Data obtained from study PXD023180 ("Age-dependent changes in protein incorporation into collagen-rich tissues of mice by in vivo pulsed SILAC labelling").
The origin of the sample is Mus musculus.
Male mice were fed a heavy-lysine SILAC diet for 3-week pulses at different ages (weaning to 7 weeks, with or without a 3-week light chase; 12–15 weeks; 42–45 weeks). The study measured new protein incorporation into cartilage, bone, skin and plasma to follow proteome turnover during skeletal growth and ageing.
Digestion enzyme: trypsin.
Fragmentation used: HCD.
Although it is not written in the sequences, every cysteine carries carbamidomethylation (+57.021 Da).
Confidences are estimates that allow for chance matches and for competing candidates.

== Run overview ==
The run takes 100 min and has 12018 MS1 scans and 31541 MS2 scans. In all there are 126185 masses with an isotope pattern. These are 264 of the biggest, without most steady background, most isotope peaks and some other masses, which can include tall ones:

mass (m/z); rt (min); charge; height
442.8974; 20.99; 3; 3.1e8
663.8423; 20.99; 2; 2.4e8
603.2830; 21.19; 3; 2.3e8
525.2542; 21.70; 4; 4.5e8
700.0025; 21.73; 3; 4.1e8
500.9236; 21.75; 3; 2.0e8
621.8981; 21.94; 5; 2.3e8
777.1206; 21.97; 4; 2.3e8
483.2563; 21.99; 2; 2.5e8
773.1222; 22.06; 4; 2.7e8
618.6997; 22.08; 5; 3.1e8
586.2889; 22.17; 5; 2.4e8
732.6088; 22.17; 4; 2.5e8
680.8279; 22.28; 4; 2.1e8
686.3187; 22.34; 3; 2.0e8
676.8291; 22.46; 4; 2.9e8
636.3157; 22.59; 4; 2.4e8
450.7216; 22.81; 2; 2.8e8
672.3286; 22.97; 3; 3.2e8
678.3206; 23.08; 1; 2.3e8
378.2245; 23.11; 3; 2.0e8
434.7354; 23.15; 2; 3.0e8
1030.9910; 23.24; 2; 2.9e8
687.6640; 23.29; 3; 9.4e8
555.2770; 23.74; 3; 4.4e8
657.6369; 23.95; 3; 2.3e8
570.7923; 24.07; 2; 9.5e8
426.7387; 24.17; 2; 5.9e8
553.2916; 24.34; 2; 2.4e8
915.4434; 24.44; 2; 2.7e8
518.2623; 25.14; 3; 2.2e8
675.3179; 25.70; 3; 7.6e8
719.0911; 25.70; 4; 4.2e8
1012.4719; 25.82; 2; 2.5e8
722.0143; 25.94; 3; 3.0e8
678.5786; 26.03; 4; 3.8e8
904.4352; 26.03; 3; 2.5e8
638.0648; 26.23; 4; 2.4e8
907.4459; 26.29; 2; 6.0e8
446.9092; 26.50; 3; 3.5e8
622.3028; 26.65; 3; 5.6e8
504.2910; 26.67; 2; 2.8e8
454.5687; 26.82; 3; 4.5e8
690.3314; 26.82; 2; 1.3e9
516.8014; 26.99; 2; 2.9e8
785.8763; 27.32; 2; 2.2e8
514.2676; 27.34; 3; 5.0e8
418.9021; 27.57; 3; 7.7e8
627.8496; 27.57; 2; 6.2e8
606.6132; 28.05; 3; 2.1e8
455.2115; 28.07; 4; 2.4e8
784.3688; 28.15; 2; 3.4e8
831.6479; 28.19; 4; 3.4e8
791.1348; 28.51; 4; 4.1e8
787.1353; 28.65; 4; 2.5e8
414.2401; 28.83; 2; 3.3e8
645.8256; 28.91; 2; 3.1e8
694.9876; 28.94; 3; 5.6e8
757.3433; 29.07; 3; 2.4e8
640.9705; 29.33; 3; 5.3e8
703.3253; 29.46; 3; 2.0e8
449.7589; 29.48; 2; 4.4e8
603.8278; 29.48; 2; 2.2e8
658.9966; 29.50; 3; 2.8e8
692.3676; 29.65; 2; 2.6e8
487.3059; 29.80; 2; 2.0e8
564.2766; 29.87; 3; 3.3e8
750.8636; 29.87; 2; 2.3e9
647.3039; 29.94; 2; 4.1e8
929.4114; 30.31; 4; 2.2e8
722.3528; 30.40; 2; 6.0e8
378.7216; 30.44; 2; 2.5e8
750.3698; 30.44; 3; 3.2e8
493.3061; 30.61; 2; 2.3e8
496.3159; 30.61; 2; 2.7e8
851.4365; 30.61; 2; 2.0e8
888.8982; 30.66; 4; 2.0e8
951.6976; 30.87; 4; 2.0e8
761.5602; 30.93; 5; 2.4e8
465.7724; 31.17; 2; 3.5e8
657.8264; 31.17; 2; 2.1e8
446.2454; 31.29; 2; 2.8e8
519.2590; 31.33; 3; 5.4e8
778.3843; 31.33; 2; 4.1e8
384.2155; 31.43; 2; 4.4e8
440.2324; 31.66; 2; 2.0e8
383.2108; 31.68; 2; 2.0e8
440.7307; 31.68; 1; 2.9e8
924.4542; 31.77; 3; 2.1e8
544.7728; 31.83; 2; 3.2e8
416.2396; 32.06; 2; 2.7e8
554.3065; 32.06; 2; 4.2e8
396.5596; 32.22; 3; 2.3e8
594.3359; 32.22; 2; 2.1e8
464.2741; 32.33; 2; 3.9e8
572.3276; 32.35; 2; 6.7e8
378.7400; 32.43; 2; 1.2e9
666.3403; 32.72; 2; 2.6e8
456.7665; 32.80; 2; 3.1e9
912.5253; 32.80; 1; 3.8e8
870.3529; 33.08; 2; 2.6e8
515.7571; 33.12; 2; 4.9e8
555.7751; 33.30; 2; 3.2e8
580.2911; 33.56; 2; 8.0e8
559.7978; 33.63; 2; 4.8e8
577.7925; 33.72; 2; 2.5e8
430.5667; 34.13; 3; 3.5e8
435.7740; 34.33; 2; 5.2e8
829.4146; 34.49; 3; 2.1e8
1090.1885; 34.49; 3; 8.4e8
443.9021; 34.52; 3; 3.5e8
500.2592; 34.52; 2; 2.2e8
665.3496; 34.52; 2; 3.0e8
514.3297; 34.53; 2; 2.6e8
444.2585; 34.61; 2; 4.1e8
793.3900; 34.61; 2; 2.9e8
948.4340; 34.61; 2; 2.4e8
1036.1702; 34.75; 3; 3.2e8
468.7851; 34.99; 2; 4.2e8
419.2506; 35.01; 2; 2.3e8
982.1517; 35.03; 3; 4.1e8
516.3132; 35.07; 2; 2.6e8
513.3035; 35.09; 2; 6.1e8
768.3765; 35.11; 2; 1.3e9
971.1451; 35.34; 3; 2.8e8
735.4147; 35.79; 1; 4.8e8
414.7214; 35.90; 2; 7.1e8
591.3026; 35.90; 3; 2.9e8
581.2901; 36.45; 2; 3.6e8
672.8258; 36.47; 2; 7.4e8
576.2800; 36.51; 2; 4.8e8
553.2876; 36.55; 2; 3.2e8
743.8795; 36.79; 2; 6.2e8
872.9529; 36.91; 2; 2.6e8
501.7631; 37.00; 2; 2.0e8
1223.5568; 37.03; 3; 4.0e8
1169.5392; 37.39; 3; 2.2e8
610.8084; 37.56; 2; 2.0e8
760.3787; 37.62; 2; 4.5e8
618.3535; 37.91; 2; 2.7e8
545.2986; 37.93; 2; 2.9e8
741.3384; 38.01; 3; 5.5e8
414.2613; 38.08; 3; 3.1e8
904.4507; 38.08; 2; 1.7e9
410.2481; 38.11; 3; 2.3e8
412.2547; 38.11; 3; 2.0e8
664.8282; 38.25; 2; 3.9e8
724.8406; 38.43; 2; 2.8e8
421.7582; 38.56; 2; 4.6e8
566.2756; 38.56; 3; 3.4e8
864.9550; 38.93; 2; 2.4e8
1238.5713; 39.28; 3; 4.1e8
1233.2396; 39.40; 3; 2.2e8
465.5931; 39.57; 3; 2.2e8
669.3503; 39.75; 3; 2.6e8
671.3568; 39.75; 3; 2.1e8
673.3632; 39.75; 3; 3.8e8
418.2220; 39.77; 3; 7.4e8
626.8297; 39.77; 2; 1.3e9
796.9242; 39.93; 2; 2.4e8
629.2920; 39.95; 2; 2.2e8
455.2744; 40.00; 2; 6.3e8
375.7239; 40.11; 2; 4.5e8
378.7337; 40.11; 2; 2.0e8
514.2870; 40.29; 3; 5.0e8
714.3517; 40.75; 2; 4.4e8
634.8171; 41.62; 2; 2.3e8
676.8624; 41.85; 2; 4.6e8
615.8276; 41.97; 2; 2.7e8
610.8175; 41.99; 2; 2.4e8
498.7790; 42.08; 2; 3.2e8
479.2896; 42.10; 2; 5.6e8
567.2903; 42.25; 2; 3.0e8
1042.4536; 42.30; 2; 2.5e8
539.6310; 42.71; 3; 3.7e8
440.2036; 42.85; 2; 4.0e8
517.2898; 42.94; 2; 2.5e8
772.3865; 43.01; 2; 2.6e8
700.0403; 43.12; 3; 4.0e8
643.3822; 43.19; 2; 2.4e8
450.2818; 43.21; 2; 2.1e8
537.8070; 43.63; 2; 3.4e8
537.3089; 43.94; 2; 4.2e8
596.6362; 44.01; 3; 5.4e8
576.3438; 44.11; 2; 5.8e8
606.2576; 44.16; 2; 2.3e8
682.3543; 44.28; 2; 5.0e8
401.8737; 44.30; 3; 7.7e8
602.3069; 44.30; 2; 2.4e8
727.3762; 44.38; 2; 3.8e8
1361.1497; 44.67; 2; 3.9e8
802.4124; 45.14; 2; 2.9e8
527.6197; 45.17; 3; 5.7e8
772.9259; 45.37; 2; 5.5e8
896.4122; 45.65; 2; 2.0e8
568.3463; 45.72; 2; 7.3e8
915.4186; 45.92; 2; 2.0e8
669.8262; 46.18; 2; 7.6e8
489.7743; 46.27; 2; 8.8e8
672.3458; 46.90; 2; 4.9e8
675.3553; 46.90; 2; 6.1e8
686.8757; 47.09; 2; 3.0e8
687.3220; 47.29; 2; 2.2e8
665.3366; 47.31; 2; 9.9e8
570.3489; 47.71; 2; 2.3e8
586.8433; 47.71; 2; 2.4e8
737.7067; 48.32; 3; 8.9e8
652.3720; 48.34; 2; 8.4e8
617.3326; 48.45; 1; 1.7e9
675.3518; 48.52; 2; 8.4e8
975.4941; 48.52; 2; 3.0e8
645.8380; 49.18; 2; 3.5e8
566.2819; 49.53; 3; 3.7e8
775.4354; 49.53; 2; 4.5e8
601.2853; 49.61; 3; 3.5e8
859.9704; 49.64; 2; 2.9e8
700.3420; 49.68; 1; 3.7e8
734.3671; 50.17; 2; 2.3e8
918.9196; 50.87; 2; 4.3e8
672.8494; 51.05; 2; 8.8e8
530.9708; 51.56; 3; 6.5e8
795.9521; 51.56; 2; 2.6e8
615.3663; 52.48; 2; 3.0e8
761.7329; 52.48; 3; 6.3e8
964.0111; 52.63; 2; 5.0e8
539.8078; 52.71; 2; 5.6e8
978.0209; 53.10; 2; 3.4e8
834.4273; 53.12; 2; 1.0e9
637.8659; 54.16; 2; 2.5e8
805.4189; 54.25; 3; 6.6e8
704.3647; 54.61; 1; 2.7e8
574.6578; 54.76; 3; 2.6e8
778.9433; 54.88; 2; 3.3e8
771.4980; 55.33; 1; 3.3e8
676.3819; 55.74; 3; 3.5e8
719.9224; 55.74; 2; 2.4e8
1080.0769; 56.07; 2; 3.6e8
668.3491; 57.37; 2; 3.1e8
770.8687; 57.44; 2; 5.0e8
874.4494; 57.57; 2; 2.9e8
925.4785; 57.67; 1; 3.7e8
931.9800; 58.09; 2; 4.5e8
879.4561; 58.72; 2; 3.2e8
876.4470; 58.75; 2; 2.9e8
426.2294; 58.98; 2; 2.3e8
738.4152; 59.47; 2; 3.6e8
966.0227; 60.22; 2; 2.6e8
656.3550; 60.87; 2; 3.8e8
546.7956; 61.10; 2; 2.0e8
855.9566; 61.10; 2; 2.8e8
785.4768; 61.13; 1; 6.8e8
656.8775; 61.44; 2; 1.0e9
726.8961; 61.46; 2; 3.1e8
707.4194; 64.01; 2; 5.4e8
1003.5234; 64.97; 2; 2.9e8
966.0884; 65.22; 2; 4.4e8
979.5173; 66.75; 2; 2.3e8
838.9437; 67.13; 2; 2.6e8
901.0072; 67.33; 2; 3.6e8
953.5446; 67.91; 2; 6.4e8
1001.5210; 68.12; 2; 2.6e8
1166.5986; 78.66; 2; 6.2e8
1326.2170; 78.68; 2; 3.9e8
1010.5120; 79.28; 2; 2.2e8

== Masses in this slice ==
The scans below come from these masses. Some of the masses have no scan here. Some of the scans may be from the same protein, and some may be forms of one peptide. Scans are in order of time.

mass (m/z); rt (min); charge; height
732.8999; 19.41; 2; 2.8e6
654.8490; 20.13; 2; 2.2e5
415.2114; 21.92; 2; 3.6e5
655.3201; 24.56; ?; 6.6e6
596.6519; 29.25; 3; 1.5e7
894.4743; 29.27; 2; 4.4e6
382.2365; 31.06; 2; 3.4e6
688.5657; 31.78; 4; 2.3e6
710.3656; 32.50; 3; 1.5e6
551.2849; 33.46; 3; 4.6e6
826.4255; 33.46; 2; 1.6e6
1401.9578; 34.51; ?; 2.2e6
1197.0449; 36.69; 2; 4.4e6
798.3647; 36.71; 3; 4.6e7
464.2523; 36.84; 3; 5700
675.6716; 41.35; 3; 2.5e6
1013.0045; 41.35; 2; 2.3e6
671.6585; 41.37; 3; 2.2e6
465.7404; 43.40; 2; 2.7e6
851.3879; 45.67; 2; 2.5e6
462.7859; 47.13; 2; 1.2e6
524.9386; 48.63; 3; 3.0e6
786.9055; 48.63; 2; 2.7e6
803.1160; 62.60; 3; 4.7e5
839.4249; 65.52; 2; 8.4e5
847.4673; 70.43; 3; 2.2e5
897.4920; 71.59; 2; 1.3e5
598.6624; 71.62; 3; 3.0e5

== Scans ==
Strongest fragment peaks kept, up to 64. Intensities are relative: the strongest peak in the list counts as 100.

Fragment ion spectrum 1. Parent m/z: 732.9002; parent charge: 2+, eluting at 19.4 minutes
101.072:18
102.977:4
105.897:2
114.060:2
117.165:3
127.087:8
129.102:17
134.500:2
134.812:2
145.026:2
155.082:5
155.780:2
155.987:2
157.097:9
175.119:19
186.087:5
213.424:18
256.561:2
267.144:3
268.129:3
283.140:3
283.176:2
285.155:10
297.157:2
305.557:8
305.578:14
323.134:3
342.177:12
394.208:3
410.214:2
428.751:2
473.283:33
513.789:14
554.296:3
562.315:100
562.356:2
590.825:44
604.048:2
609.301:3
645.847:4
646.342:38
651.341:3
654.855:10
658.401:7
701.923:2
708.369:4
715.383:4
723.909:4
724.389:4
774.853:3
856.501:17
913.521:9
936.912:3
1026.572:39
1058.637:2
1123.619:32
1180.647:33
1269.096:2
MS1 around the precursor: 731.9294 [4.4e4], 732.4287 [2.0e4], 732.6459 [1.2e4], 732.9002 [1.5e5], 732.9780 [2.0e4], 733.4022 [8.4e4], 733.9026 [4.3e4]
Best match: GVQGPP[+15.9949]GPTGKP[+15.9949]GKR
Confidence: 75%
Fragment ions: 175.119 [y1], 473.283 [y4], 658.401 [y6], 856.501 [y8], 428.751 [y8++], 913.521 [y9], 1026.572 [y10], 513.789 [y10++], 1123.619 [y11], 562.315 [y11++], 1180.647 [y12], 590.825 [y12++], 654.855 [y13++], 157.097 [b2], 285.155 [b3], 342.177 [b4], 609.301 [b7], 645.847 [b14++], 646.342 [y13-NH3++], 267.144 [b3-H2O], 268.129 [b3-NH3], 129.102 [a2], 724.389 [p-NH3++], 127.087 [int(GP-CO)], 155.082 [int(GP)], 186.087 [int(QG)], 283.140 [int(QGP)], 554.296 [int(P[+15.9949]GPTGK)], 101.072 [imm Q]

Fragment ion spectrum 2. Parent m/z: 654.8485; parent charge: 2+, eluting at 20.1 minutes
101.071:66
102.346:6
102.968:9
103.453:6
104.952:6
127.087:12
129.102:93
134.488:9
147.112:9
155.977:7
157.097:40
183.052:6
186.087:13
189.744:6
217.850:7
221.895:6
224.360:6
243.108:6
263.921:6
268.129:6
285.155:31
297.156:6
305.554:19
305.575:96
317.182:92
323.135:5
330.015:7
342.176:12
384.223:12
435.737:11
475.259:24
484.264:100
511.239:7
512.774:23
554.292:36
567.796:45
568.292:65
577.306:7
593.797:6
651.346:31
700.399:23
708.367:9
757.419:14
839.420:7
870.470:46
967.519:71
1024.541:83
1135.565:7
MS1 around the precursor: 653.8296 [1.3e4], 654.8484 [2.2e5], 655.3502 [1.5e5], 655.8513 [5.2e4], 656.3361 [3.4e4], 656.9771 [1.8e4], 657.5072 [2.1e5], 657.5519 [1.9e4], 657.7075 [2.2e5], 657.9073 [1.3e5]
Best match: GVQGPP[+15.9949]GPTGKP[+15.9949]GK
Confidence: 75%
Fragment ions: 147.112 [y1], 317.182 [y3], 700.399 [y7], 757.419 [y8], 870.470 [y9], 435.737 [y9++], 967.519 [y10], 484.264 [y10++], 1024.541 [y11], 512.774 [y11++], 157.097 [b2], 285.155 [b3], 342.176 [b4], 475.259 [y10-H2O++], 1135.565 [y12-NH3], 567.796 [y12-H2O++], 568.292 [y12-NH3++], 268.129 [b3-NH3], 129.102 [a2], 186.087 [int(QG)], 384.223 [int(PTGK)], 554.292 [int(P[+15.9949]GPTGK)], 101.071 [imm Q]

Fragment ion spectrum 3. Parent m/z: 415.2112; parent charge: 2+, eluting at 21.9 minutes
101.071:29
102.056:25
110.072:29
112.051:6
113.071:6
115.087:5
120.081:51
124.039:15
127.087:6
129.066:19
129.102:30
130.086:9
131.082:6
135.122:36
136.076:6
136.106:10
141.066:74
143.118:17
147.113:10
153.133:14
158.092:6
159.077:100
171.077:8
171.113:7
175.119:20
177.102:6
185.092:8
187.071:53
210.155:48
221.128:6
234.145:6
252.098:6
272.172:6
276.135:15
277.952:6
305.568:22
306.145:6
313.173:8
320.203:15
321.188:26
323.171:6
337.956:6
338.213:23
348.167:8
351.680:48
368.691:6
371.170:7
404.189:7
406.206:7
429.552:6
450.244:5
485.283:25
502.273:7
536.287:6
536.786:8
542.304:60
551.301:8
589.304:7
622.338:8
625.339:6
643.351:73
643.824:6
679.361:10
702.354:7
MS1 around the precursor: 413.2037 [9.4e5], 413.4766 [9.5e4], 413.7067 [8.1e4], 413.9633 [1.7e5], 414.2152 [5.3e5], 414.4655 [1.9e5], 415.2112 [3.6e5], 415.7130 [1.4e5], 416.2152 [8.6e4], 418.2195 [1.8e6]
Best match: GETGFQGK[+6.0201]
Confidence: 99%
Fragment ions: 153.133 [y1], 210.155 [y2], 338.213 [y3], 485.283 [y4], 542.304 [y5], 643.351 [y6], 187.071 [b2], 135.122 [y1-H2O], 136.106 [y1-NH3], 320.203 [y3-H2O], 321.188 [y3-NH3], 625.339 [y6-H2O], 313.173 [y6-H2O++], 159.077 [a2], 406.206 [p-H2O++], 276.135 [int(FQ)], 306.145 [int(TGF)], 101.071 [imm Q], 102.056 [imm E], 120.081 [imm F]

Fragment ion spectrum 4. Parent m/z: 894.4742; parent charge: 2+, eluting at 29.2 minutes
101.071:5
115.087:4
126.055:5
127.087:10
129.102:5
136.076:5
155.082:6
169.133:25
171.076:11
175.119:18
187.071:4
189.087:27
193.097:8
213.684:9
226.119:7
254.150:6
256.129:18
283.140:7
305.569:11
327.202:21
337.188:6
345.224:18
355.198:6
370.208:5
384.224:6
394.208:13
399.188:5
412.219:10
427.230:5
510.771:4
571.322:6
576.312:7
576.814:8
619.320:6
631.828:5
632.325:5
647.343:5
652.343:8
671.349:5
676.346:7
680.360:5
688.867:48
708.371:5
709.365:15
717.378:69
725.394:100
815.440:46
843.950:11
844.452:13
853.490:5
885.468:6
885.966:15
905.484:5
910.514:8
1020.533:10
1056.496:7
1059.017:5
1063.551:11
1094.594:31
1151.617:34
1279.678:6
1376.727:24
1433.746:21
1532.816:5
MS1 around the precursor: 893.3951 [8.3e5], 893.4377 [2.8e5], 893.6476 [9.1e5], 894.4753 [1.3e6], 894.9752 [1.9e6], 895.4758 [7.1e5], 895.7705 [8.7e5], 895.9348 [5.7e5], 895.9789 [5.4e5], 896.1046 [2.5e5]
Best match: TGPVGPQGPSGKPGPEGLR
Confidence: 99%
Fragment ions: 175.119 [y1], 345.224 [y3], 571.322 [y5], 725.394 [y7], 853.490 [y8], 910.514 [y9], 1094.594 [y11], 1151.617 [y12], 576.312 [y12++], 1279.678 [y13], 1376.727 [y14], 688.867 [y14++], 1433.746 [y15], 717.378 [y15++], 1532.816 [y16], 815.440 [y17++], 843.950 [y18++], 256.129 [b3], 355.198 [b4], 412.219 [b5], 1063.551 [b12], 708.371 [y7-NH3], 631.828 [y13-NH3++], 680.360 [y14-NH3++], 337.188 [b4-H2O], 394.208 [b5-H2O], 619.320 [b7-H2O], 676.346 [b8-H2O], 327.202 [a4], 384.224 [a5], 885.468 [p-H2O++], 885.966 [p-NH3++], 127.087 [int(GP-CO)], 155.082 [int(GP)], 187.071 [int(EG)], 226.119 [int(PQ)], 254.150 [int(GPV)], 283.140 [int(GPQ)], 370.208 [int(PSGK)], 101.071 [imm Q], 576.814 [y12++ iso1], 632.325 [y13-NH3++ iso1], 844.452 [y18++ iso1]

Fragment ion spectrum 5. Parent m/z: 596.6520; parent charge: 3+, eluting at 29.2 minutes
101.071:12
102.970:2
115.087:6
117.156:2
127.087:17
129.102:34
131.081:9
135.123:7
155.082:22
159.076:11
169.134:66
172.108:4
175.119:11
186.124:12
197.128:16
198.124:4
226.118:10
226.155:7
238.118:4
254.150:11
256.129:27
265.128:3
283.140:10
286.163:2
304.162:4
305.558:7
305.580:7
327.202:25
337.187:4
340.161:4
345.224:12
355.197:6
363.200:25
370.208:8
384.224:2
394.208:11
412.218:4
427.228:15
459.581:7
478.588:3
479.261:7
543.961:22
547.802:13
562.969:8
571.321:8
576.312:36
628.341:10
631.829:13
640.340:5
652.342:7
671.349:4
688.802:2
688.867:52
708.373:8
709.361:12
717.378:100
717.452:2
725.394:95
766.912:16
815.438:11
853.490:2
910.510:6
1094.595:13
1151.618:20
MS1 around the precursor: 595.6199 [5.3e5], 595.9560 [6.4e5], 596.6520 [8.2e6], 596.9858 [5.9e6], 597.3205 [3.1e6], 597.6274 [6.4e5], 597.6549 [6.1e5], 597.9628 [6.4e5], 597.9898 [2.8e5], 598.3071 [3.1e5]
The same neutral mass as scan 4, at another charge and at about the same time. Shared peaks include that scan's y8, y9, y11, y12, y12++, y14++, y15++ and y17++.
Best match: TGPVGPQGPSGKPGPEGLR
Confidence: 99%
Fragment ions: 175.119 [y1], 345.224 [y3], 571.321 [y5], 286.163 [y5++], 628.341 [y6], 725.394 [y7], 363.200 [y7++], 853.490 [y8], 910.510 [y9], 1094.595 [y11], 547.802 [y11++], 1151.618 [y12], 576.312 [y12++], 640.340 [y13++], 688.867 [y14++], 717.378 [y15++], 766.912 [y16++], 815.438 [y17++], 543.961 [y17+++], 562.969 [y18+++], 159.076 [b2], 256.129 [b3], 355.197 [b4], 412.218 [b5], 708.373 [y7-NH3], 631.829 [y13-NH3++], 238.118 [b3-H2O], 337.187 [b4-H2O], 394.208 [b5-H2O], 131.081 [a2], 327.202 [a4], 384.224 [a5], 127.087 [int(GP-CO)], 155.082 [int(GP)], 169.134 [int(PV-CO)], 186.124 [int(GK)], 197.128 [int(PV)], 198.124 [int(PQ-CO)], 226.118 [int(PQ)], 226.155 [int(KP)], 254.150 [int(GPV)], 283.140 [int(GPQ)], 340.161 [int(GPQG)], 370.208 [int(PSGK)], 479.261 [int(PVGPQ)], 101.071 [imm Q]

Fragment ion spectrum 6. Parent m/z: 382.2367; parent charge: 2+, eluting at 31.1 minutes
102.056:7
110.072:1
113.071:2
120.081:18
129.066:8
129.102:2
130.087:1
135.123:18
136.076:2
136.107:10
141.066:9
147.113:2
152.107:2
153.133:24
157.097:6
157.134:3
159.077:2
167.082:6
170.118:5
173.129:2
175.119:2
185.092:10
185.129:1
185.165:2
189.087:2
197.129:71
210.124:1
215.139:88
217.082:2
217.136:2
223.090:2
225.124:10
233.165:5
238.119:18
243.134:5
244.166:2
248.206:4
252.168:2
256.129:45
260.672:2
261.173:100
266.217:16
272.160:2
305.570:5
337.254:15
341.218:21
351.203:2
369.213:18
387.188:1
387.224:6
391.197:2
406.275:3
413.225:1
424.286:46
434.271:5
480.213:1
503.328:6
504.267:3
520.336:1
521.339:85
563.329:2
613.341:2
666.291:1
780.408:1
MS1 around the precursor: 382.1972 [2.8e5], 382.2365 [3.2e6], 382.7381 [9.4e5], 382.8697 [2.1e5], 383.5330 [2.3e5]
Best match: ELPSALK[+6.0201]
Confidence: 99%
Fragment ions: 153.133 [y1], 266.217 [y2], 337.254 [y3], 424.286 [y4], 521.339 [y5], 261.173 [y5++], 243.134 [b2], 135.123 [y1-H2O], 136.107 [y1-NH3], 248.206 [y2-H2O], 406.275 [y4-H2O], 503.328 [y5-H2O], 252.168 [y5-H2O++], 225.124 [b2-H2O], 102.056 [a1], 215.139 [a2], 141.066 [int(SA-H2O)], 157.097 [int(PS-CO)], 157.134 [int(AL-CO)], 159.077 [int(SA)], 167.082 [int(PS-H2O)], 185.092 [int(PS)], 185.129 [int(AL)], 238.119 [int(PSA-H2O)], 256.129 [int(PSA)], 272.160 [int(SAL)], 369.213 [int(LPSA)]

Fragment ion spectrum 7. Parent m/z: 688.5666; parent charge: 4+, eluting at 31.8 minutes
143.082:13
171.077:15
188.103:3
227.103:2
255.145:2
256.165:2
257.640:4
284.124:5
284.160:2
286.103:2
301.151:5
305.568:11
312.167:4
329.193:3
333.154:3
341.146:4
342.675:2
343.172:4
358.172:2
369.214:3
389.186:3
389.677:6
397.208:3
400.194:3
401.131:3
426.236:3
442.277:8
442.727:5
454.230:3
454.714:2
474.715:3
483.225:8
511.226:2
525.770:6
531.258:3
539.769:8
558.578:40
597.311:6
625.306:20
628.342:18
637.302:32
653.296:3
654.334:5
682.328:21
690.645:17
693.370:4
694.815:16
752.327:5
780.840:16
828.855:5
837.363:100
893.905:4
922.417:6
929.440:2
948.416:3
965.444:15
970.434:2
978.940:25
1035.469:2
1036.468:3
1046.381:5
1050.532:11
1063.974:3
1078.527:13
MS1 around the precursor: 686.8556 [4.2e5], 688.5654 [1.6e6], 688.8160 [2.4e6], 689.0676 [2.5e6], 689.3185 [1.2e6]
Best match: GERGPQGP[+15.9949]P[+15.9949]GLP[+15.9949]GDDGMRGEDGEIGPR
Confidence: 90%
Fragment ions: 329.193 [y3], 442.277 [y4], 628.342 [y6], 929.440 [y9], 637.302 [y12++], 694.815 [y13++], 752.327 [y14++], 780.840 [y15++], 837.363 [y16++], 558.578 [y16+++], 893.905 [y17++], 922.417 [y18++], 978.940 [y19++], 1035.469 [y20++], 690.645 [y20+++], 1063.974 [y21++], 343.172 [b3], 400.194 [b4], 625.306 [b6], 682.328 [b7], 454.714 [b9++], 965.444 [b10], 483.225 [b10++], 1078.527 [b11], 539.769 [b11++], 255.145 [y2-NH3], 312.167 [y3-NH3], 828.855 [y16-NH3++], 970.434 [y19-NH3++], 333.154 [b7-NH3++], 389.186 [b8-H2O++], 389.677 [b8-NH3++], 948.416 [b10-NH3], 474.715 [b10-NH3++], 531.258 [b11-NH3++], 597.311 [a6], 654.334 [a7], 1050.532 [a11], 143.082 [int(GP[+15.9949]-CO)], 171.077 [int(GP[+15.9949])], 227.103 [int(P[+15.9949]P[+15.9949])], 284.124 [int(GP[+15.9949]P[+15.9949])], 284.160 [int(P[+15.9949]GL)], 286.103 [int(P[+15.9949]GD)], 341.146 [int(GP[+15.9949]P[+15.9949]G)], 397.208 [int(P[+15.9949]P[+15.9949]GL)], 401.131 [int(P[+15.9949]GDD)], 454.230 [int(P[+15.9949]GLP[+15.9949]G)]

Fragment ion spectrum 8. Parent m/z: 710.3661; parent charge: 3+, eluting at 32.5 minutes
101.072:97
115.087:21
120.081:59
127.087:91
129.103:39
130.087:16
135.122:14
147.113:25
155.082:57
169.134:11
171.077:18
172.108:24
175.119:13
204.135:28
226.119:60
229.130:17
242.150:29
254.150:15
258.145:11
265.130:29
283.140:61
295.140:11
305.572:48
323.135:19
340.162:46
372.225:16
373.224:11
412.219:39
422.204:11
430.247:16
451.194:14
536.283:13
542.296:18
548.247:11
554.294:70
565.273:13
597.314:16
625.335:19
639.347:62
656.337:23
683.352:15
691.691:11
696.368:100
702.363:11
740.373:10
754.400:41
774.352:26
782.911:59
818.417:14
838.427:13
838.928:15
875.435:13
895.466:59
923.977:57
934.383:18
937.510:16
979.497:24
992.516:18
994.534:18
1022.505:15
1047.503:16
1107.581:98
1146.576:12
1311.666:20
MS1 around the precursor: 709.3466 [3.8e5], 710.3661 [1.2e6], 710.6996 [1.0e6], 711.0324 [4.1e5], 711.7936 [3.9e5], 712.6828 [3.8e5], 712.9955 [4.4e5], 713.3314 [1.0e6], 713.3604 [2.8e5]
Best match: GPQGPQGPVGFP[+15.9949]GP[+15.9949]KGPP[+15.9949]GPAGK
Confidence: 75%
Fragment ions: 147.113 [y1], 204.135 [y2], 372.225 [y4], 542.296 [y6], 639.347 [y7], 696.368 [y8], 937.510 [y10], 994.534 [y11], 1107.581 [y12], 554.294 [y12++], 1311.666 [y14], 656.337 [y14++], 754.400 [y16++], 782.911 [y17++], 895.466 [y19++], 923.977 [y20++], 155.082 [b2], 283.140 [b3], 340.162 [b4], 565.273 [b6], 818.417 [b9], 875.435 [b10], 1022.505 [b11], 129.103 [y1-H2O], 130.087 [y1-NH3], 258.145 [y3-NH3], 412.219 [y5-NH3], 838.427 [y18-NH3++], 979.497 [y21-NH3++], 265.130 [b3-H2O], 323.135 [b4-NH3], 548.247 [b6-NH3], 127.087 [a2], 171.077 [int(P[+15.9949]G)], 226.119 [int(PQ)], 242.150 [int(P[+15.9949]K)], 254.150 [int(GPV)], 536.283 [int(PQGPVG)], 101.072 [imm Q], 120.081 [imm F], 838.928 [y18-NH3++ iso1]

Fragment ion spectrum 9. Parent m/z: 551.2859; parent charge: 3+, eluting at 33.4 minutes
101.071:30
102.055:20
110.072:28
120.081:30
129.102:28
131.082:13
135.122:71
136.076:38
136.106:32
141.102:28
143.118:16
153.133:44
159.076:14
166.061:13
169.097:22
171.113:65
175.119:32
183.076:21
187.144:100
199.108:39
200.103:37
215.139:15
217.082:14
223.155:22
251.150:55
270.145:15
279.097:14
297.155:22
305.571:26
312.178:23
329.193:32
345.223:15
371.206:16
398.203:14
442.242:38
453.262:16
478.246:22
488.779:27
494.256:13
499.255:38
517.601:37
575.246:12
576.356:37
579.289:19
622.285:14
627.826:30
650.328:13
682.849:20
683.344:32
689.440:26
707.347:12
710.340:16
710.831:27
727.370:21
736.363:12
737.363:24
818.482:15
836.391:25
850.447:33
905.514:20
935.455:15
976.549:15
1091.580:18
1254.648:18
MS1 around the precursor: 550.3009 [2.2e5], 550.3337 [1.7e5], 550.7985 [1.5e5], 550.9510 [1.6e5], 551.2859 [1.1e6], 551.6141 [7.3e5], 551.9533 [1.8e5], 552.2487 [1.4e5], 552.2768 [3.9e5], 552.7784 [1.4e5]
Best match: TPAQYDASELK[+6.0201]ASMK[+6.0201]
Confidence: 99%
Fragment ions: 153.133 [y1], 371.206 [y3], 442.242 [y4], 576.356 [y5], 689.440 [y6], 345.223 [y6++], 818.482 [y7], 905.514 [y8], 453.262 [y8++], 976.549 [y9], 488.779 [y9++], 1091.580 [y10], 1254.648 [y11], 627.826 [y11++], 727.370 [y13++], 517.601 [y14+++], 199.108 [b2], 270.145 [b3], 398.203 [b4], 135.122 [y1-H2O], 136.106 [y1-NH3], 682.849 [y12-H2O++], 683.344 [y12-NH3++], 171.113 [a2], 297.155 [int(PAQ)], 575.246 [int(PAQYD)], 101.071 [imm Q], 102.055 [imm E], 136.076 [imm Y]

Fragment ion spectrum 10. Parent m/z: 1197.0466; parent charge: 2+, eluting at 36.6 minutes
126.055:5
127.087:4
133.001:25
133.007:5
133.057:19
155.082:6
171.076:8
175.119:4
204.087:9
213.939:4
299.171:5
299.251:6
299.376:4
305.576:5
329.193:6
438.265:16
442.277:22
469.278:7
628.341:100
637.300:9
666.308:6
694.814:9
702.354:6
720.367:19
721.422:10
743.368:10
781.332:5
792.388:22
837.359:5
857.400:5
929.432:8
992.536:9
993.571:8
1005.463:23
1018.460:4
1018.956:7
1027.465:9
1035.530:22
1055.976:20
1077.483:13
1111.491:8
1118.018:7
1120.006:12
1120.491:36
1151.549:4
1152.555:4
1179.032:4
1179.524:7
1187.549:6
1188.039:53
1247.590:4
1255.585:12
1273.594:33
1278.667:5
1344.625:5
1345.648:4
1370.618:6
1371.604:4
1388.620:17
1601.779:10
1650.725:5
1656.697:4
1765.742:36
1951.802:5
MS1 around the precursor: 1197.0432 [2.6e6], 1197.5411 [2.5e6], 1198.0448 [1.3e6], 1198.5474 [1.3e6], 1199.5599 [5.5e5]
Best match: no reliable match

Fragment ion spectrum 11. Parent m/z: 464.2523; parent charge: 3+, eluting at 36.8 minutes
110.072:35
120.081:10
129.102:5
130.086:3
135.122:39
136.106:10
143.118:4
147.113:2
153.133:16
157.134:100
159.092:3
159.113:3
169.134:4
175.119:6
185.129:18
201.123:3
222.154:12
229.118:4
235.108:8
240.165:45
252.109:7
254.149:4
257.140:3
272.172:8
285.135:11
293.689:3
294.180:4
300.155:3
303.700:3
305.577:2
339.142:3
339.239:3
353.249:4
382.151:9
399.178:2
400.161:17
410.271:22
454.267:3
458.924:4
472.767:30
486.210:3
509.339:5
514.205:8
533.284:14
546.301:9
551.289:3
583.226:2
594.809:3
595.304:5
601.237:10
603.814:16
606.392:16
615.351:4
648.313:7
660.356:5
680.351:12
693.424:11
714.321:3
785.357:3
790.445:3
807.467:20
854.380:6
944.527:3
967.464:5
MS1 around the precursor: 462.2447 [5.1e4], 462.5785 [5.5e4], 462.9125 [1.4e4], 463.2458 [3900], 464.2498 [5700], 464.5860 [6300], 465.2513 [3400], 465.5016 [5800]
Best match: ALDFHNSPVGISK[+6.0201]
Confidence: 99%
Fragment ions: 153.133 [y1], 240.165 [y2], 353.249 [y3], 410.271 [y4], 509.339 [y5], 606.392 [y6], 303.700 [y6++], 693.424 [y7], 807.467 [y8], 944.527 [y9], 472.767 [y9++], 546.301 [y10++], 603.814 [y11++], 660.356 [y12++], 185.129 [b2], 300.155 [b3], 785.357 [b7], 135.122 [y1-H2O], 136.106 [y1-NH3], 222.154 [y2-H2O], 790.445 [y8-NH3], 594.809 [y11-H2O++], 595.304 [y11-NH3++], 157.134 [a2], 201.123 [int(IS)], 229.118 [int(LD)], 252.109 [int(HN)], 254.149 [int(PVG)], 257.140 [int(FH-CO)], 285.135 [int(FH)], 339.142 [int(HNS)], 399.178 [int(FHN)], 400.161 [int(DFH)], 454.267 [int(PVGIS)], 486.210 [int(FHNS)], 514.205 [int(DFHN)], 110.072 [imm H], 120.081 [imm F]

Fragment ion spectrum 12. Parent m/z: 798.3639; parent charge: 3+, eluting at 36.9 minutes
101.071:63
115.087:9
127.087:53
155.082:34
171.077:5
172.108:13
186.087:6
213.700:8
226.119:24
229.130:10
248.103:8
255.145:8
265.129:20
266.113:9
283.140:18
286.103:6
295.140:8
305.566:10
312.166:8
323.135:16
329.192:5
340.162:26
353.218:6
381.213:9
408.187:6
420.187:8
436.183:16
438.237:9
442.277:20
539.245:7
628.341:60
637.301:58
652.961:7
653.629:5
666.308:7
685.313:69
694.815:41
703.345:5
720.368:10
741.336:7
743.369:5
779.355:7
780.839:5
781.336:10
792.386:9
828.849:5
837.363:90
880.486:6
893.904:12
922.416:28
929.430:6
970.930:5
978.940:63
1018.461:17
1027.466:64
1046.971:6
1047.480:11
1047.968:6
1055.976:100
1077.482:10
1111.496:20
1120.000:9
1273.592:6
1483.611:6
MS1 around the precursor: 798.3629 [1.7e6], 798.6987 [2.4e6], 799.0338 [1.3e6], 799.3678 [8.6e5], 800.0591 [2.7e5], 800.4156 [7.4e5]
Against scan 7, this peptide measures about 358.17 Da lighter. Recurring here: that scan's y9, y12++, y13++, y15++, y16++, y17++, y18++ and y19++. Moved by the same mass: that scan's b11 to 720.368 (b8 here).
Best match: GPQGPP[+15.9949]GLP[+15.9949]GDDGMRGEDGEIGPR
Confidence: 75%
Fragment ions: 329.192 [y3], 442.277 [y4], 628.341 [y6], 743.369 [y7], 929.430 [y9], 1273.592 [y12], 637.301 [y12++], 694.815 [y13++], 780.839 [y15++], 837.363 [y16++], 893.904 [y17++], 922.416 [y18++], 978.940 [y19++], 1027.466 [y20++], 1055.976 [y21++], 1120.000 [y22++], 779.355 [y23+++], 155.082 [b2], 283.140 [b3], 340.162 [b4], 720.368 [b8], 312.166 [y3-NH3], 828.849 [y16-NH3++], 1018.461 [y20-H2O++], 1046.971 [y21-H2O++], 1111.496 [y22-NH3++], 265.129 [b3-H2O], 266.113 [b3-NH3], 323.135 [b4-NH3], 420.187 [b5-NH3], 703.345 [b8-NH3], 127.087 [a2], 255.145 [a3], 171.077 [int(P[+15.9949]G)], 186.087 [int(QG)], 226.119 [int(PQ)], 286.103 [int(P[+15.9949]GD)], 381.213 [int(PP[+15.9949]GL)], 101.071 [imm Q], 781.336 [y15++ iso1], 1047.480 [y21-H2O++ iso1], 1047.968 [y21-H2O++ iso2]

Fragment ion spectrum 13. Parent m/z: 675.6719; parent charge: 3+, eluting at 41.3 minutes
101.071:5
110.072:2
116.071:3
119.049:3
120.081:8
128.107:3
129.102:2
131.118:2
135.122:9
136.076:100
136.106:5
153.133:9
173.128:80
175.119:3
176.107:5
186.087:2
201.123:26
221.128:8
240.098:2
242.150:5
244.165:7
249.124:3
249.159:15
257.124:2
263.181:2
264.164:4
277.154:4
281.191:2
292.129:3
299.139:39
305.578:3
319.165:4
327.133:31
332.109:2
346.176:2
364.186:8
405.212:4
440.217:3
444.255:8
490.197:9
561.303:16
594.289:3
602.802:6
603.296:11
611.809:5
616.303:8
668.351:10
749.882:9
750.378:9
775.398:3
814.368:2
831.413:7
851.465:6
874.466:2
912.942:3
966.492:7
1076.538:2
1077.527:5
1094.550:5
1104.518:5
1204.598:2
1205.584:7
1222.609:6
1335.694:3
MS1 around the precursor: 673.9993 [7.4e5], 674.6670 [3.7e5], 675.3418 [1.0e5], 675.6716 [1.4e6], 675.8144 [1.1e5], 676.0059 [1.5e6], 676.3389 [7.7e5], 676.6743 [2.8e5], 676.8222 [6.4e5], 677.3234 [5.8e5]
Best match: SLYYYIQQDTK[+6.0201]GDYQK[+6.0201]
Confidence: 99%
Fragment ions: 153.133 [y1], 281.191 [y2], 444.255 [y3], 616.303 [y5], 851.465 [y7], 966.492 [y8], 1094.550 [y9], 1222.609 [y10], 611.809 [y10++], 1335.694 [y11], 668.351 [y11++], 749.882 [y12++], 831.413 [y13++], 912.942 [y14++], 201.123 [b2], 364.186 [b3], 135.122 [y1-H2O], 136.106 [y1-NH3], 263.181 [y2-H2O], 264.164 [y2-NH3], 1076.538 [y9-H2O], 1077.527 [y9-NH3], 1204.598 [y10-H2O], 1205.584 [y10-NH3], 602.802 [y10-H2O++], 603.296 [y10-NH3++], 346.176 [b3-H2O], 173.128 [a2], 242.150 [int(IQ)], 249.159 [int(LY-CO)], 257.124 [int(QQ)], 277.154 [int(LY)], 292.129 [int(YQ)], 299.139 [int(YY-CO)], 327.133 [int(YY)], 405.212 [int(YIQ)], 440.217 [int(LYY)], 490.197 [int(YYY)], 101.071 [imm Q], 136.076 [imm Y], 750.378 [y12++ iso1]

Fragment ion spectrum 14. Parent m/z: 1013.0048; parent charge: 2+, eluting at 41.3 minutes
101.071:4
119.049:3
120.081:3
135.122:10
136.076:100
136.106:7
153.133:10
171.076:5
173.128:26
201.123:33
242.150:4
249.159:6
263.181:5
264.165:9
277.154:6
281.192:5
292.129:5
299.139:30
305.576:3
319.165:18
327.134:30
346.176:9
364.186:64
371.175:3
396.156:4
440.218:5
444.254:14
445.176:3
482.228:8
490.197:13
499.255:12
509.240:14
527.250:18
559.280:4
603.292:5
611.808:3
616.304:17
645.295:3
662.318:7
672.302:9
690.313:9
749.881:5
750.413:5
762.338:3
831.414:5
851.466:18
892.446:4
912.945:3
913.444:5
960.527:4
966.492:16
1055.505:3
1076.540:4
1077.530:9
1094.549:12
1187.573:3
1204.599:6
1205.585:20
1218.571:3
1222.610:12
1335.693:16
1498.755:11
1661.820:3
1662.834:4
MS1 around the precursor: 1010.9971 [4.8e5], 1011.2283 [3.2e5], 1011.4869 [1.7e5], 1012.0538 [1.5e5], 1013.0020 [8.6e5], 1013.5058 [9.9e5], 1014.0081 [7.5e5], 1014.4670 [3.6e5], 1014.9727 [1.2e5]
The same neutral mass as scan 13, at another charge and at about the same time. Recurring here: that scan's y8, y9, y10, y10++, y11, y12++, y13++ and y14++.
Best match: SLYYYIQQDTK[+6.0201]GDYQK[+6.0201]
Confidence: 99%
Fragment ions: 153.133 [y1], 281.192 [y2], 444.254 [y3], 559.280 [y4], 616.304 [y5], 750.413 [y6], 851.466 [y7], 966.492 [y8], 1094.549 [y9], 1222.610 [y10], 611.808 [y10++], 1335.693 [y11], 1498.755 [y12], 749.881 [y12++], 1661.820 [y13], 831.414 [y13++], 912.945 [y14++], 201.123 [b2], 364.186 [b3], 527.250 [b4], 690.313 [b5], 135.122 [y1-H2O], 136.106 [y1-NH3], 263.181 [y2-H2O], 264.165 [y2-NH3], 1076.540 [y9-H2O], 1077.530 [y9-NH3], 1204.599 [y10-H2O], 1205.585 [y10-NH3], 603.292 [y10-NH3++], 346.176 [b3-H2O], 509.240 [b4-H2O], 672.302 [b5-H2O], 913.444 [b7-H2O], 173.128 [a2], 499.255 [a4], 662.318 [a5], 242.150 [int(IQ)], 249.159 [int(LY-CO)], 277.154 [int(LY)], 292.129 [int(YQ)], 299.139 [int(YY-CO)], 327.134 [int(YY)], 440.218 [int(LYY)], 490.197 [int(YYY)], 101.071 [imm Q], 136.076 [imm Y], 1662.834 [y13 iso1]

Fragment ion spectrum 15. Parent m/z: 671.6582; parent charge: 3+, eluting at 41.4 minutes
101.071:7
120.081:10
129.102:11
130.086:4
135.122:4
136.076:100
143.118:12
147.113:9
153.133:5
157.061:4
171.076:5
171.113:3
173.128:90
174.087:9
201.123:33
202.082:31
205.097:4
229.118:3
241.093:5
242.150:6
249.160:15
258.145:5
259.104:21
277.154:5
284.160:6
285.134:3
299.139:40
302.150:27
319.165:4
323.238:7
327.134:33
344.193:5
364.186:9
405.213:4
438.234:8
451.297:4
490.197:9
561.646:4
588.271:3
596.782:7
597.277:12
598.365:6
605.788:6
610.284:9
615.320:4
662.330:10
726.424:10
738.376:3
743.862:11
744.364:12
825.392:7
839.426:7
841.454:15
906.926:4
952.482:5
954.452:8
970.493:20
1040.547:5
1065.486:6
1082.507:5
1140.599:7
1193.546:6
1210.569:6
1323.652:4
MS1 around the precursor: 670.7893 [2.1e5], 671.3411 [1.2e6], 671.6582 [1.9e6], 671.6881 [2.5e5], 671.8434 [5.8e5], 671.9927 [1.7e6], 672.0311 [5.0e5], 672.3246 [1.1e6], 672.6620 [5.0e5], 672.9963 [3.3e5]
Compared with scan 13, this peptide measures about 12.04 Da lighter. Shared peaks include scan 13's b2 and b3. Moved by the same mass, divided by the ion's charge: scan 13's y7 to 839.426, y8 to 954.452, y9 to 1082.507, y10 to 1210.569, y10++ to 605.788.
Best match: SLYYYIQQDTKGDYQK
Confidence: 99%
Fragment ions: 147.113 [y1], 438.234 [y3], 610.284 [y5], 738.376 [y6], 839.426 [y7], 954.452 [y8], 1082.507 [y9], 1210.569 [y10], 605.788 [y10++], 1323.652 [y11], 662.330 [y11++], 743.862 [y12++], 825.392 [y13++], 906.926 [y14++], 201.123 [b2], 364.186 [b3], 129.102 [y1-H2O], 130.086 [y1-NH3], 258.145 [y2-NH3], 1065.486 [y9-NH3], 1193.546 [y10-NH3], 596.782 [y10-H2O++], 597.277 [y10-NH3++], 173.128 [a2], 242.150 [int(IQ)], 249.160 [int(LY-CO)], 277.154 [int(LY)], 299.139 [int(YY-CO)], 327.134 [int(YY)], 405.213 [int(YIQ)], 490.197 [int(YYY)], 101.071 [imm Q], 136.076 [imm Y], 744.364 [y12++ iso1]

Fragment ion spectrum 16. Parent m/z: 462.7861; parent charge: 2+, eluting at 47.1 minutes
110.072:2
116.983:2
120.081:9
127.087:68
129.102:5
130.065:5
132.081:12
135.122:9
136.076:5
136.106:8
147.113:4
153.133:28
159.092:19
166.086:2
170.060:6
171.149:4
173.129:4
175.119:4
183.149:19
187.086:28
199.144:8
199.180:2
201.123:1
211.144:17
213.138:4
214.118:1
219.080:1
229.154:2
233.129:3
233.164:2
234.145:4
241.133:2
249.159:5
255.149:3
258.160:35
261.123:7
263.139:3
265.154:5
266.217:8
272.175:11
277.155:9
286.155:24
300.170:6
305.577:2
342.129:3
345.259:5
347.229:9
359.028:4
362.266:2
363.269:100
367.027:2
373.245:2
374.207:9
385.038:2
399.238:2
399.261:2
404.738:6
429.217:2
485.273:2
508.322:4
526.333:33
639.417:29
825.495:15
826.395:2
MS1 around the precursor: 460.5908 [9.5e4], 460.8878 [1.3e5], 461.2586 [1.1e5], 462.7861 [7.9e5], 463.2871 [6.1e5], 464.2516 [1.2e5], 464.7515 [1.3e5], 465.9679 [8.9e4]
Best match: VWIYPIK[+6.0201]
Confidence: 99%
Fragment ions: 153.133 [y1], 266.217 [y2], 363.269 [y3], 526.333 [y4], 639.417 [y5], 825.495 [y6], 286.155 [b2], 399.238 [b3], 135.122 [y1-H2O], 136.106 [y1-NH3], 345.259 [y3-H2O], 508.322 [y4-H2O], 404.738 [y6-NH3++], 258.160 [a2], 183.149 [int(PI-CO)], 211.144 [int(PI)], 233.129 [int(YP-CO)], 249.159 [int(IY-CO)], 261.123 [int(YP)], 272.175 [int(WI-CO)], 277.155 [int(IY)], 300.170 [int(WI)], 374.207 [int(IYP)], 136.076 [imm Y], 159.092 [imm W]

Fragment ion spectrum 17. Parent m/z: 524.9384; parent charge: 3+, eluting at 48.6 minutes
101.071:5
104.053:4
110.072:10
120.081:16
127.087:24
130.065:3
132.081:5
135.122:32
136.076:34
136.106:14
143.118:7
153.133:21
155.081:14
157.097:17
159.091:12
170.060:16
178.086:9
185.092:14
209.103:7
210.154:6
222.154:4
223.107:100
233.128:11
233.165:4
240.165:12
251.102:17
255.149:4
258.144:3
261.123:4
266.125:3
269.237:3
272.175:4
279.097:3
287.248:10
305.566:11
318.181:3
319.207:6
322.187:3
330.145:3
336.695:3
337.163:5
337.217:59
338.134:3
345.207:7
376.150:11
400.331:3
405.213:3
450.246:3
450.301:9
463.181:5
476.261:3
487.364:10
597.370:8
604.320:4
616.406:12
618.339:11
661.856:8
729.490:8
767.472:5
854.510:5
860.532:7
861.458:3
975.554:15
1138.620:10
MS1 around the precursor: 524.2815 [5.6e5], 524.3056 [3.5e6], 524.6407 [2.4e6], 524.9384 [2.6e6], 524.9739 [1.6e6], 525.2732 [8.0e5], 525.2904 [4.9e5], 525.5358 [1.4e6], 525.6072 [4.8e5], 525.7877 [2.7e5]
Best match: SYSPYDMLESIK[+6.0201]K[+6.0201]
Confidence: 99%
Fragment ions: 153.133 [y1], 287.248 [y2], 400.331 [y3], 487.364 [y4], 616.406 [y5], 729.490 [y6], 860.532 [y7], 975.554 [y8], 1138.620 [y9], 618.339 [y10++], 661.856 [y11++], 251.102 [b2], 338.134 [b3], 135.122 [y1-H2O], 136.106 [y1-NH3], 269.237 [y2-H2O], 223.107 [a2], 157.097 [int(SP-CO)], 185.092 [int(SP)], 233.128 [int(PY-CO)], 261.123 [int(PY)], 279.097 [int(YD)], 376.150 [int(PYD)], 463.181 [int(SPYD)], 104.053 [imm M], 136.076 [imm Y]

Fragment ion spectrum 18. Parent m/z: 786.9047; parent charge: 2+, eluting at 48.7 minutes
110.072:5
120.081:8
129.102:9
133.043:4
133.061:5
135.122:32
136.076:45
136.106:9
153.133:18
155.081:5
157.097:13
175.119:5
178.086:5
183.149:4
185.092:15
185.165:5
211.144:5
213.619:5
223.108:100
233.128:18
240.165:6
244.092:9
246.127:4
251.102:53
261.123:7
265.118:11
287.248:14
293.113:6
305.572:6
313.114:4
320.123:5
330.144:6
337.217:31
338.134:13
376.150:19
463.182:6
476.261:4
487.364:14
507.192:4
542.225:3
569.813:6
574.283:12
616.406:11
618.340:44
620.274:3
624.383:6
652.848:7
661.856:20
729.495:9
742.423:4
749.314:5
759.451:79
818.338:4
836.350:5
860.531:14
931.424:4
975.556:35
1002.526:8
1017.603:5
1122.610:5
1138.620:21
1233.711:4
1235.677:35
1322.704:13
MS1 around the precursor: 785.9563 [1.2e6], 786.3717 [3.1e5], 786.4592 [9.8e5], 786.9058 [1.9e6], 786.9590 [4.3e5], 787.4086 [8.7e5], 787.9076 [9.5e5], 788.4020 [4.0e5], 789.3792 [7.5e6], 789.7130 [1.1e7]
The same neutral mass as scan 17, in a different charge state and at about the same time. Recurring here: that scan's y4, y5, y6, y7, y8, y9, y10++ and y11++.
Best match: SYSPYDMLESIK[+6.0201]K[+6.0201]
Confidence: 99%
Fragment ions: 153.133 [y1], 287.248 [y2], 487.364 [y4], 616.406 [y5], 729.495 [y6], 860.531 [y7], 975.556 [y8], 1138.620 [y9], 569.813 [y9++], 1235.677 [y10], 618.340 [y10++], 1322.704 [y11], 661.856 [y11++], 251.102 [b2], 338.134 [b3], 135.122 [y1-H2O], 136.106 [y1-NH3], 652.848 [y11-H2O++], 320.123 [b3-H2O], 223.108 [a2], 157.097 [int(SP-CO)], 185.092 [int(SP)], 233.128 [int(PY-CO)], 261.123 [int(PY)], 376.150 [int(PYD)], 463.182 [int(SPYD)], 507.192 [int(PYDM)], 620.274 [int(PYDML)], 749.314 [int(PYDMLE)], 136.076 [imm Y]

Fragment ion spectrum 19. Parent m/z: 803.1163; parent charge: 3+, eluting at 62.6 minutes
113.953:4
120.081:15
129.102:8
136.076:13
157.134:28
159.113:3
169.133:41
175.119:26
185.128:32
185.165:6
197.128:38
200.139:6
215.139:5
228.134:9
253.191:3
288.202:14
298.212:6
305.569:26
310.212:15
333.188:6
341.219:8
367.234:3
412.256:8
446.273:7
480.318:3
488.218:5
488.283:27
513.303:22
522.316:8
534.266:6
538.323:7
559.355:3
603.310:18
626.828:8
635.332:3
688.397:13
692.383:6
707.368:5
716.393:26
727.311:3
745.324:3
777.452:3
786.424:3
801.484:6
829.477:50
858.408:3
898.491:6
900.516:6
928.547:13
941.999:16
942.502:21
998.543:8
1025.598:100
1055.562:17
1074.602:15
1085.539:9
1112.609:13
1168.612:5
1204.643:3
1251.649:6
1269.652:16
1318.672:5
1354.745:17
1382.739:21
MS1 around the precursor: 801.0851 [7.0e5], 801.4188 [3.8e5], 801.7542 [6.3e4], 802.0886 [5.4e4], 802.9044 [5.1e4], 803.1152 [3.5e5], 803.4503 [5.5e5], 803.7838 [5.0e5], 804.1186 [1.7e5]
Best match: ALLNLSNGRNDTIPVLLDIAER
Confidence: 99%
Fragment ions: 175.119 [y1], 488.283 [y4], 603.310 [y5], 716.393 [y6], 829.477 [y7], 928.547 [y8], 1025.598 [y9], 513.303 [y9++], 1354.745 [y12], 898.491 [y16++], 941.999 [y17++], 998.543 [y18++], 1055.562 [y19++], 185.128 [b2], 298.212 [b3], 412.256 [b4], 1168.612 [b11], 1269.652 [b12], 635.332 [b12++], 1382.739 [b13], 1251.649 [b12-H2O], 157.134 [a2], 169.133 [int(PV-CO)], 197.128 [int(PV)], 200.139 [int(LN-CO)], 215.139 [int(TI)], 228.134 [int(LN)], 310.212 [int(IPV)], 341.219 [int(LLN)], 538.323 [int(PVLLD)], 942.502 [y17++ iso1]

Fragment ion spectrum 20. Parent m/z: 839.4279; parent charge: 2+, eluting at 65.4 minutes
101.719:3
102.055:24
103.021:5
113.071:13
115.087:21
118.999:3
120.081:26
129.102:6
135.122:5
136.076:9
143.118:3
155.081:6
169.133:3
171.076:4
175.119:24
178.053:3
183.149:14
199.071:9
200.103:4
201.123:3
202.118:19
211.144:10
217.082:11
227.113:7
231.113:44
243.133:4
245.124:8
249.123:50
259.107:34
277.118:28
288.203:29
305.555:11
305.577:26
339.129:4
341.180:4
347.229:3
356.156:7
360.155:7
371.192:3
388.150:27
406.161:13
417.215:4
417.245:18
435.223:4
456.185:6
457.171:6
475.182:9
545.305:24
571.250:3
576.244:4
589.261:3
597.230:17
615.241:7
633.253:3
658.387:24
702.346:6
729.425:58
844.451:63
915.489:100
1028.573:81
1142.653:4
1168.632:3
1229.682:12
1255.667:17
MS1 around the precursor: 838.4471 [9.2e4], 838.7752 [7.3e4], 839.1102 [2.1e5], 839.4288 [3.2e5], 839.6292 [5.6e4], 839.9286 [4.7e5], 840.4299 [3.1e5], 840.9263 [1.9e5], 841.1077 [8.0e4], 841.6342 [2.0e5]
Best match: EFESR[+0.9840]LADALQELR
Confidence: 80%
Fragment ions: 175.119 [y1], 288.203 [y2], 417.245 [y3], 545.305 [y4], 658.387 [y5], 729.425 [y6], 844.451 [y7], 915.489 [y8], 1028.573 [y9], 277.118 [b2], 406.161 [b3], 1168.632 [y10-NH3], 1255.667 [y11-NH3], 259.107 [b2-H2O], 388.150 [b3-H2O], 475.182 [b4-H2O], 633.253 [b5-NH3], 102.055 [a1], 249.123 [a2], 199.071 [int(ES-H2O)], 217.082 [int(ES)], 227.113 [int(SR[+0.9840]-H2O)], 243.133 [int(EL)], 245.124 [int(SR[+0.9840])], 371.192 [int(LQE)], 120.081 [imm F]

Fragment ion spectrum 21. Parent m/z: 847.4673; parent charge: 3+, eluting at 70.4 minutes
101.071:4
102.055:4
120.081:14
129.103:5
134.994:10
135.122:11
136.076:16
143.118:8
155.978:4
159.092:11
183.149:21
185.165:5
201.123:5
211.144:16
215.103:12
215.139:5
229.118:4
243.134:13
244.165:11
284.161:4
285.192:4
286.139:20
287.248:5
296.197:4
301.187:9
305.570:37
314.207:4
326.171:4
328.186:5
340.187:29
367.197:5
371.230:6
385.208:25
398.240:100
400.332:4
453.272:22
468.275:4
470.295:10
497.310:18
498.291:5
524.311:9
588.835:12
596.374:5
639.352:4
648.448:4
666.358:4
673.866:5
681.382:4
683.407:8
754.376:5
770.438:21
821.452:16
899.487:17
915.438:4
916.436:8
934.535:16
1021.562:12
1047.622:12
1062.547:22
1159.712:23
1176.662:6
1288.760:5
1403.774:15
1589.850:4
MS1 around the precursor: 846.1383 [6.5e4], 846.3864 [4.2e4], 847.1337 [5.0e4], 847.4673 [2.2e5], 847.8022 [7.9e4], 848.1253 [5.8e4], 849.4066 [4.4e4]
Best match: KGVPNPIDLLESTLYESSVVPGPK at M+1
Confidence: 90%
Fragment ions: 244.165 [y2], 301.187 [y3], 398.240 [y4], 497.310 [y5], 596.374 [y6], 683.407 [y7], 770.438 [y8], 899.487 [y9], 1062.547 [y10], 285.192 [b3], 821.452 [b8], 934.535 [b9], 1047.622 [b10], 524.311 [b10++], 1176.662 [b11], 588.835 [b11++], 129.103 [y1-H2O], 284.161 [y3-NH3], 673.866 [b13-H2O++], 183.149 [int(PI-CO)], 201.123 [int(ID-CO)], 211.144 [int(PI)], 215.139 [int(TL)], 229.118 [int(ID)], 243.134 [int(LE)], 296.197 [int(VVP)], 326.171 [int(PID)], 681.382 [int(PIDLLE)], 102.055 [imm E], 136.076 [imm Y]

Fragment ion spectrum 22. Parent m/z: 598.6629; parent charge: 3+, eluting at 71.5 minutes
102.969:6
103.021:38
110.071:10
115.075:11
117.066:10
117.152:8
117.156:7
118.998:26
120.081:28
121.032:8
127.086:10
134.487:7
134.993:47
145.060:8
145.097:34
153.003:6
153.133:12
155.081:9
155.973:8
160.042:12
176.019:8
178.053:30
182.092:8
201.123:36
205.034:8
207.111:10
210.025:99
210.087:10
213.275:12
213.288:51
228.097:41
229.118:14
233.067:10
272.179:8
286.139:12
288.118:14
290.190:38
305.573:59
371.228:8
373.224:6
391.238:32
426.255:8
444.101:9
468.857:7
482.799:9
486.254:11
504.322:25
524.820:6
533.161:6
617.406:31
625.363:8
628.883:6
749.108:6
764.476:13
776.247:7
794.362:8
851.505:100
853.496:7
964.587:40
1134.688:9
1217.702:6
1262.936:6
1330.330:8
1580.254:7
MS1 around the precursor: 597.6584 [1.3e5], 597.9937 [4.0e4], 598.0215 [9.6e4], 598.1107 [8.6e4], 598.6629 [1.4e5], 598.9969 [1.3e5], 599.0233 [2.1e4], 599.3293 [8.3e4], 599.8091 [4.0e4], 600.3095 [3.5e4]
Best match: GSTADLDGLLSFLLTHK[+6.0201]
Confidence: 99%
Fragment ions: 153.133 [y1], 290.190 [y2], 391.238 [y3], 504.322 [y4], 617.406 [y5], 764.476 [y6], 851.505 [y7], 426.255 [y7++], 964.587 [y8], 482.799 [y8++], 1134.688 [y10], 625.363 [y11++], 145.060 [b2], 272.179 [y2-H2O], 373.224 [y3-H2O], 228.097 [b3-H2O], 117.066 [a2], 286.139 [int(LDG)], 288.118 [int(TAD)], 371.228 [int(GLLS)], 110.071 [imm H], 120.081 [imm F]

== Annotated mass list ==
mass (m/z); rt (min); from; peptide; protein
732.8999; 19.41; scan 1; GVQGPP[+15.9949]GPTGKP[+15.9949]GKR (uncertain); Col11a1, if the peptide is right
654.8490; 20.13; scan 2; GVQGPP[+15.9949]GPTGKP[+15.9949]GK (uncertain); Col11a1, if the peptide is right
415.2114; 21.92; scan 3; GETGFQGK[+6.0201]; Col11a1 (or a close relative)
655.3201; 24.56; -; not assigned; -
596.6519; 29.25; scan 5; TGPVGPQGPSGKPGPEGLR; Col11a1
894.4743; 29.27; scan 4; TGPVGPQGPSGKPGPEGLR; Col11a1
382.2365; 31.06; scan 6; ELPSALK[+6.0201]; Anxa2 (or a close relative)
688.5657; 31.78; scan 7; GERGPQGP[+15.9949]P[+15.9949]GLP[+15.9949]GDDGMRGEDGEIGPR; Col11a1
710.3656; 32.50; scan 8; GPQGPQGPVGFP[+15.9949]GP[+15.9949]KGPP[+15.9949]GPAGK (uncertain); Col11a1, if the peptide is right
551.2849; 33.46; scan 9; TPAQYDASELK[+6.0201]ASMK[+6.0201]; Anxa2
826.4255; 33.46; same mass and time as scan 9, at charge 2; TPAQYDASELK[+6.0201]ASMK[+6.0201]; Anxa2
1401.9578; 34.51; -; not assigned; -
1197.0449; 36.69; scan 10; not assigned; -
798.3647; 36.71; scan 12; GPQGPP[+15.9949]GLP[+15.9949]GDDGMRGEDGEIGPR (uncertain); Col11a1, if the peptide is right
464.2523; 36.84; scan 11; ALDFHNSPVGISK[+6.0201]; Col11a1
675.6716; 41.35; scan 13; SLYYYIQQDTK[+6.0201]GDYQK[+6.0201]; Anxa2
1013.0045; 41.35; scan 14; SLYYYIQQDTK[+6.0201]GDYQK[+6.0201]; Anxa2
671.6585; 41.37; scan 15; SLYYYIQQDTKGDYQK; Anxa2
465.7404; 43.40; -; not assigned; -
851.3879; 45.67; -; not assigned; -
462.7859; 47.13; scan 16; VWIYPIK[+6.0201]; Mtarc2
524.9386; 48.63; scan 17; SYSPYDMLESIK[+6.0201]K[+6.0201]; Anxa2
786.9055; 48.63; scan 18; SYSPYDMLESIK[+6.0201]K[+6.0201]; Anxa2
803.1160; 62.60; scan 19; ALLNLSNGRNDTIPVLLDIAER; Trpv4
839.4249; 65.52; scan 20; EFESR[+0.9840]LADALQELR (uncertain); Lmna, if the peptide is right
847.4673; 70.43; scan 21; KGVPNPIDLLESTLYESSVVPGPK at M+1; Trpv4
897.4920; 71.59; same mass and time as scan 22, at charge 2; GSTADLDGLLSFLLTHK[+6.0201]; Trpv4
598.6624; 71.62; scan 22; GSTADLDGLLSFLLTHK[+6.0201]; Trpv4

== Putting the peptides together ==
- Scans 3, 4, 5, 7 and 11: 4 peptides of Collagen alpha-1(XI) chain (Col11a1, Q61245). These scans cover residues 43-55, 614-640, 950-957 and 1390-1408 of its 1804 residues. 1 of the peptides could also come from a close relative. Scans 1, 2, 8 and 12 may belong here too.
- Scans 6, 9, 13, 14, 15, 17 and 18: 4 peptides of Annexin A2 (Anxa2, P07356). These scans cover residues 82-88, 105-119, 234-246 and 314-329 of its 339 residues. 1 of the peptides could also come from a close relative.
- Scans 19, 21 and 22: 3 peptides of Transient receptor potential cation channel subfamily V member 4 (Trpv4, Q9EPK8). These scans cover residues 77-100, 161-177 and 198-219 of its 871 residues.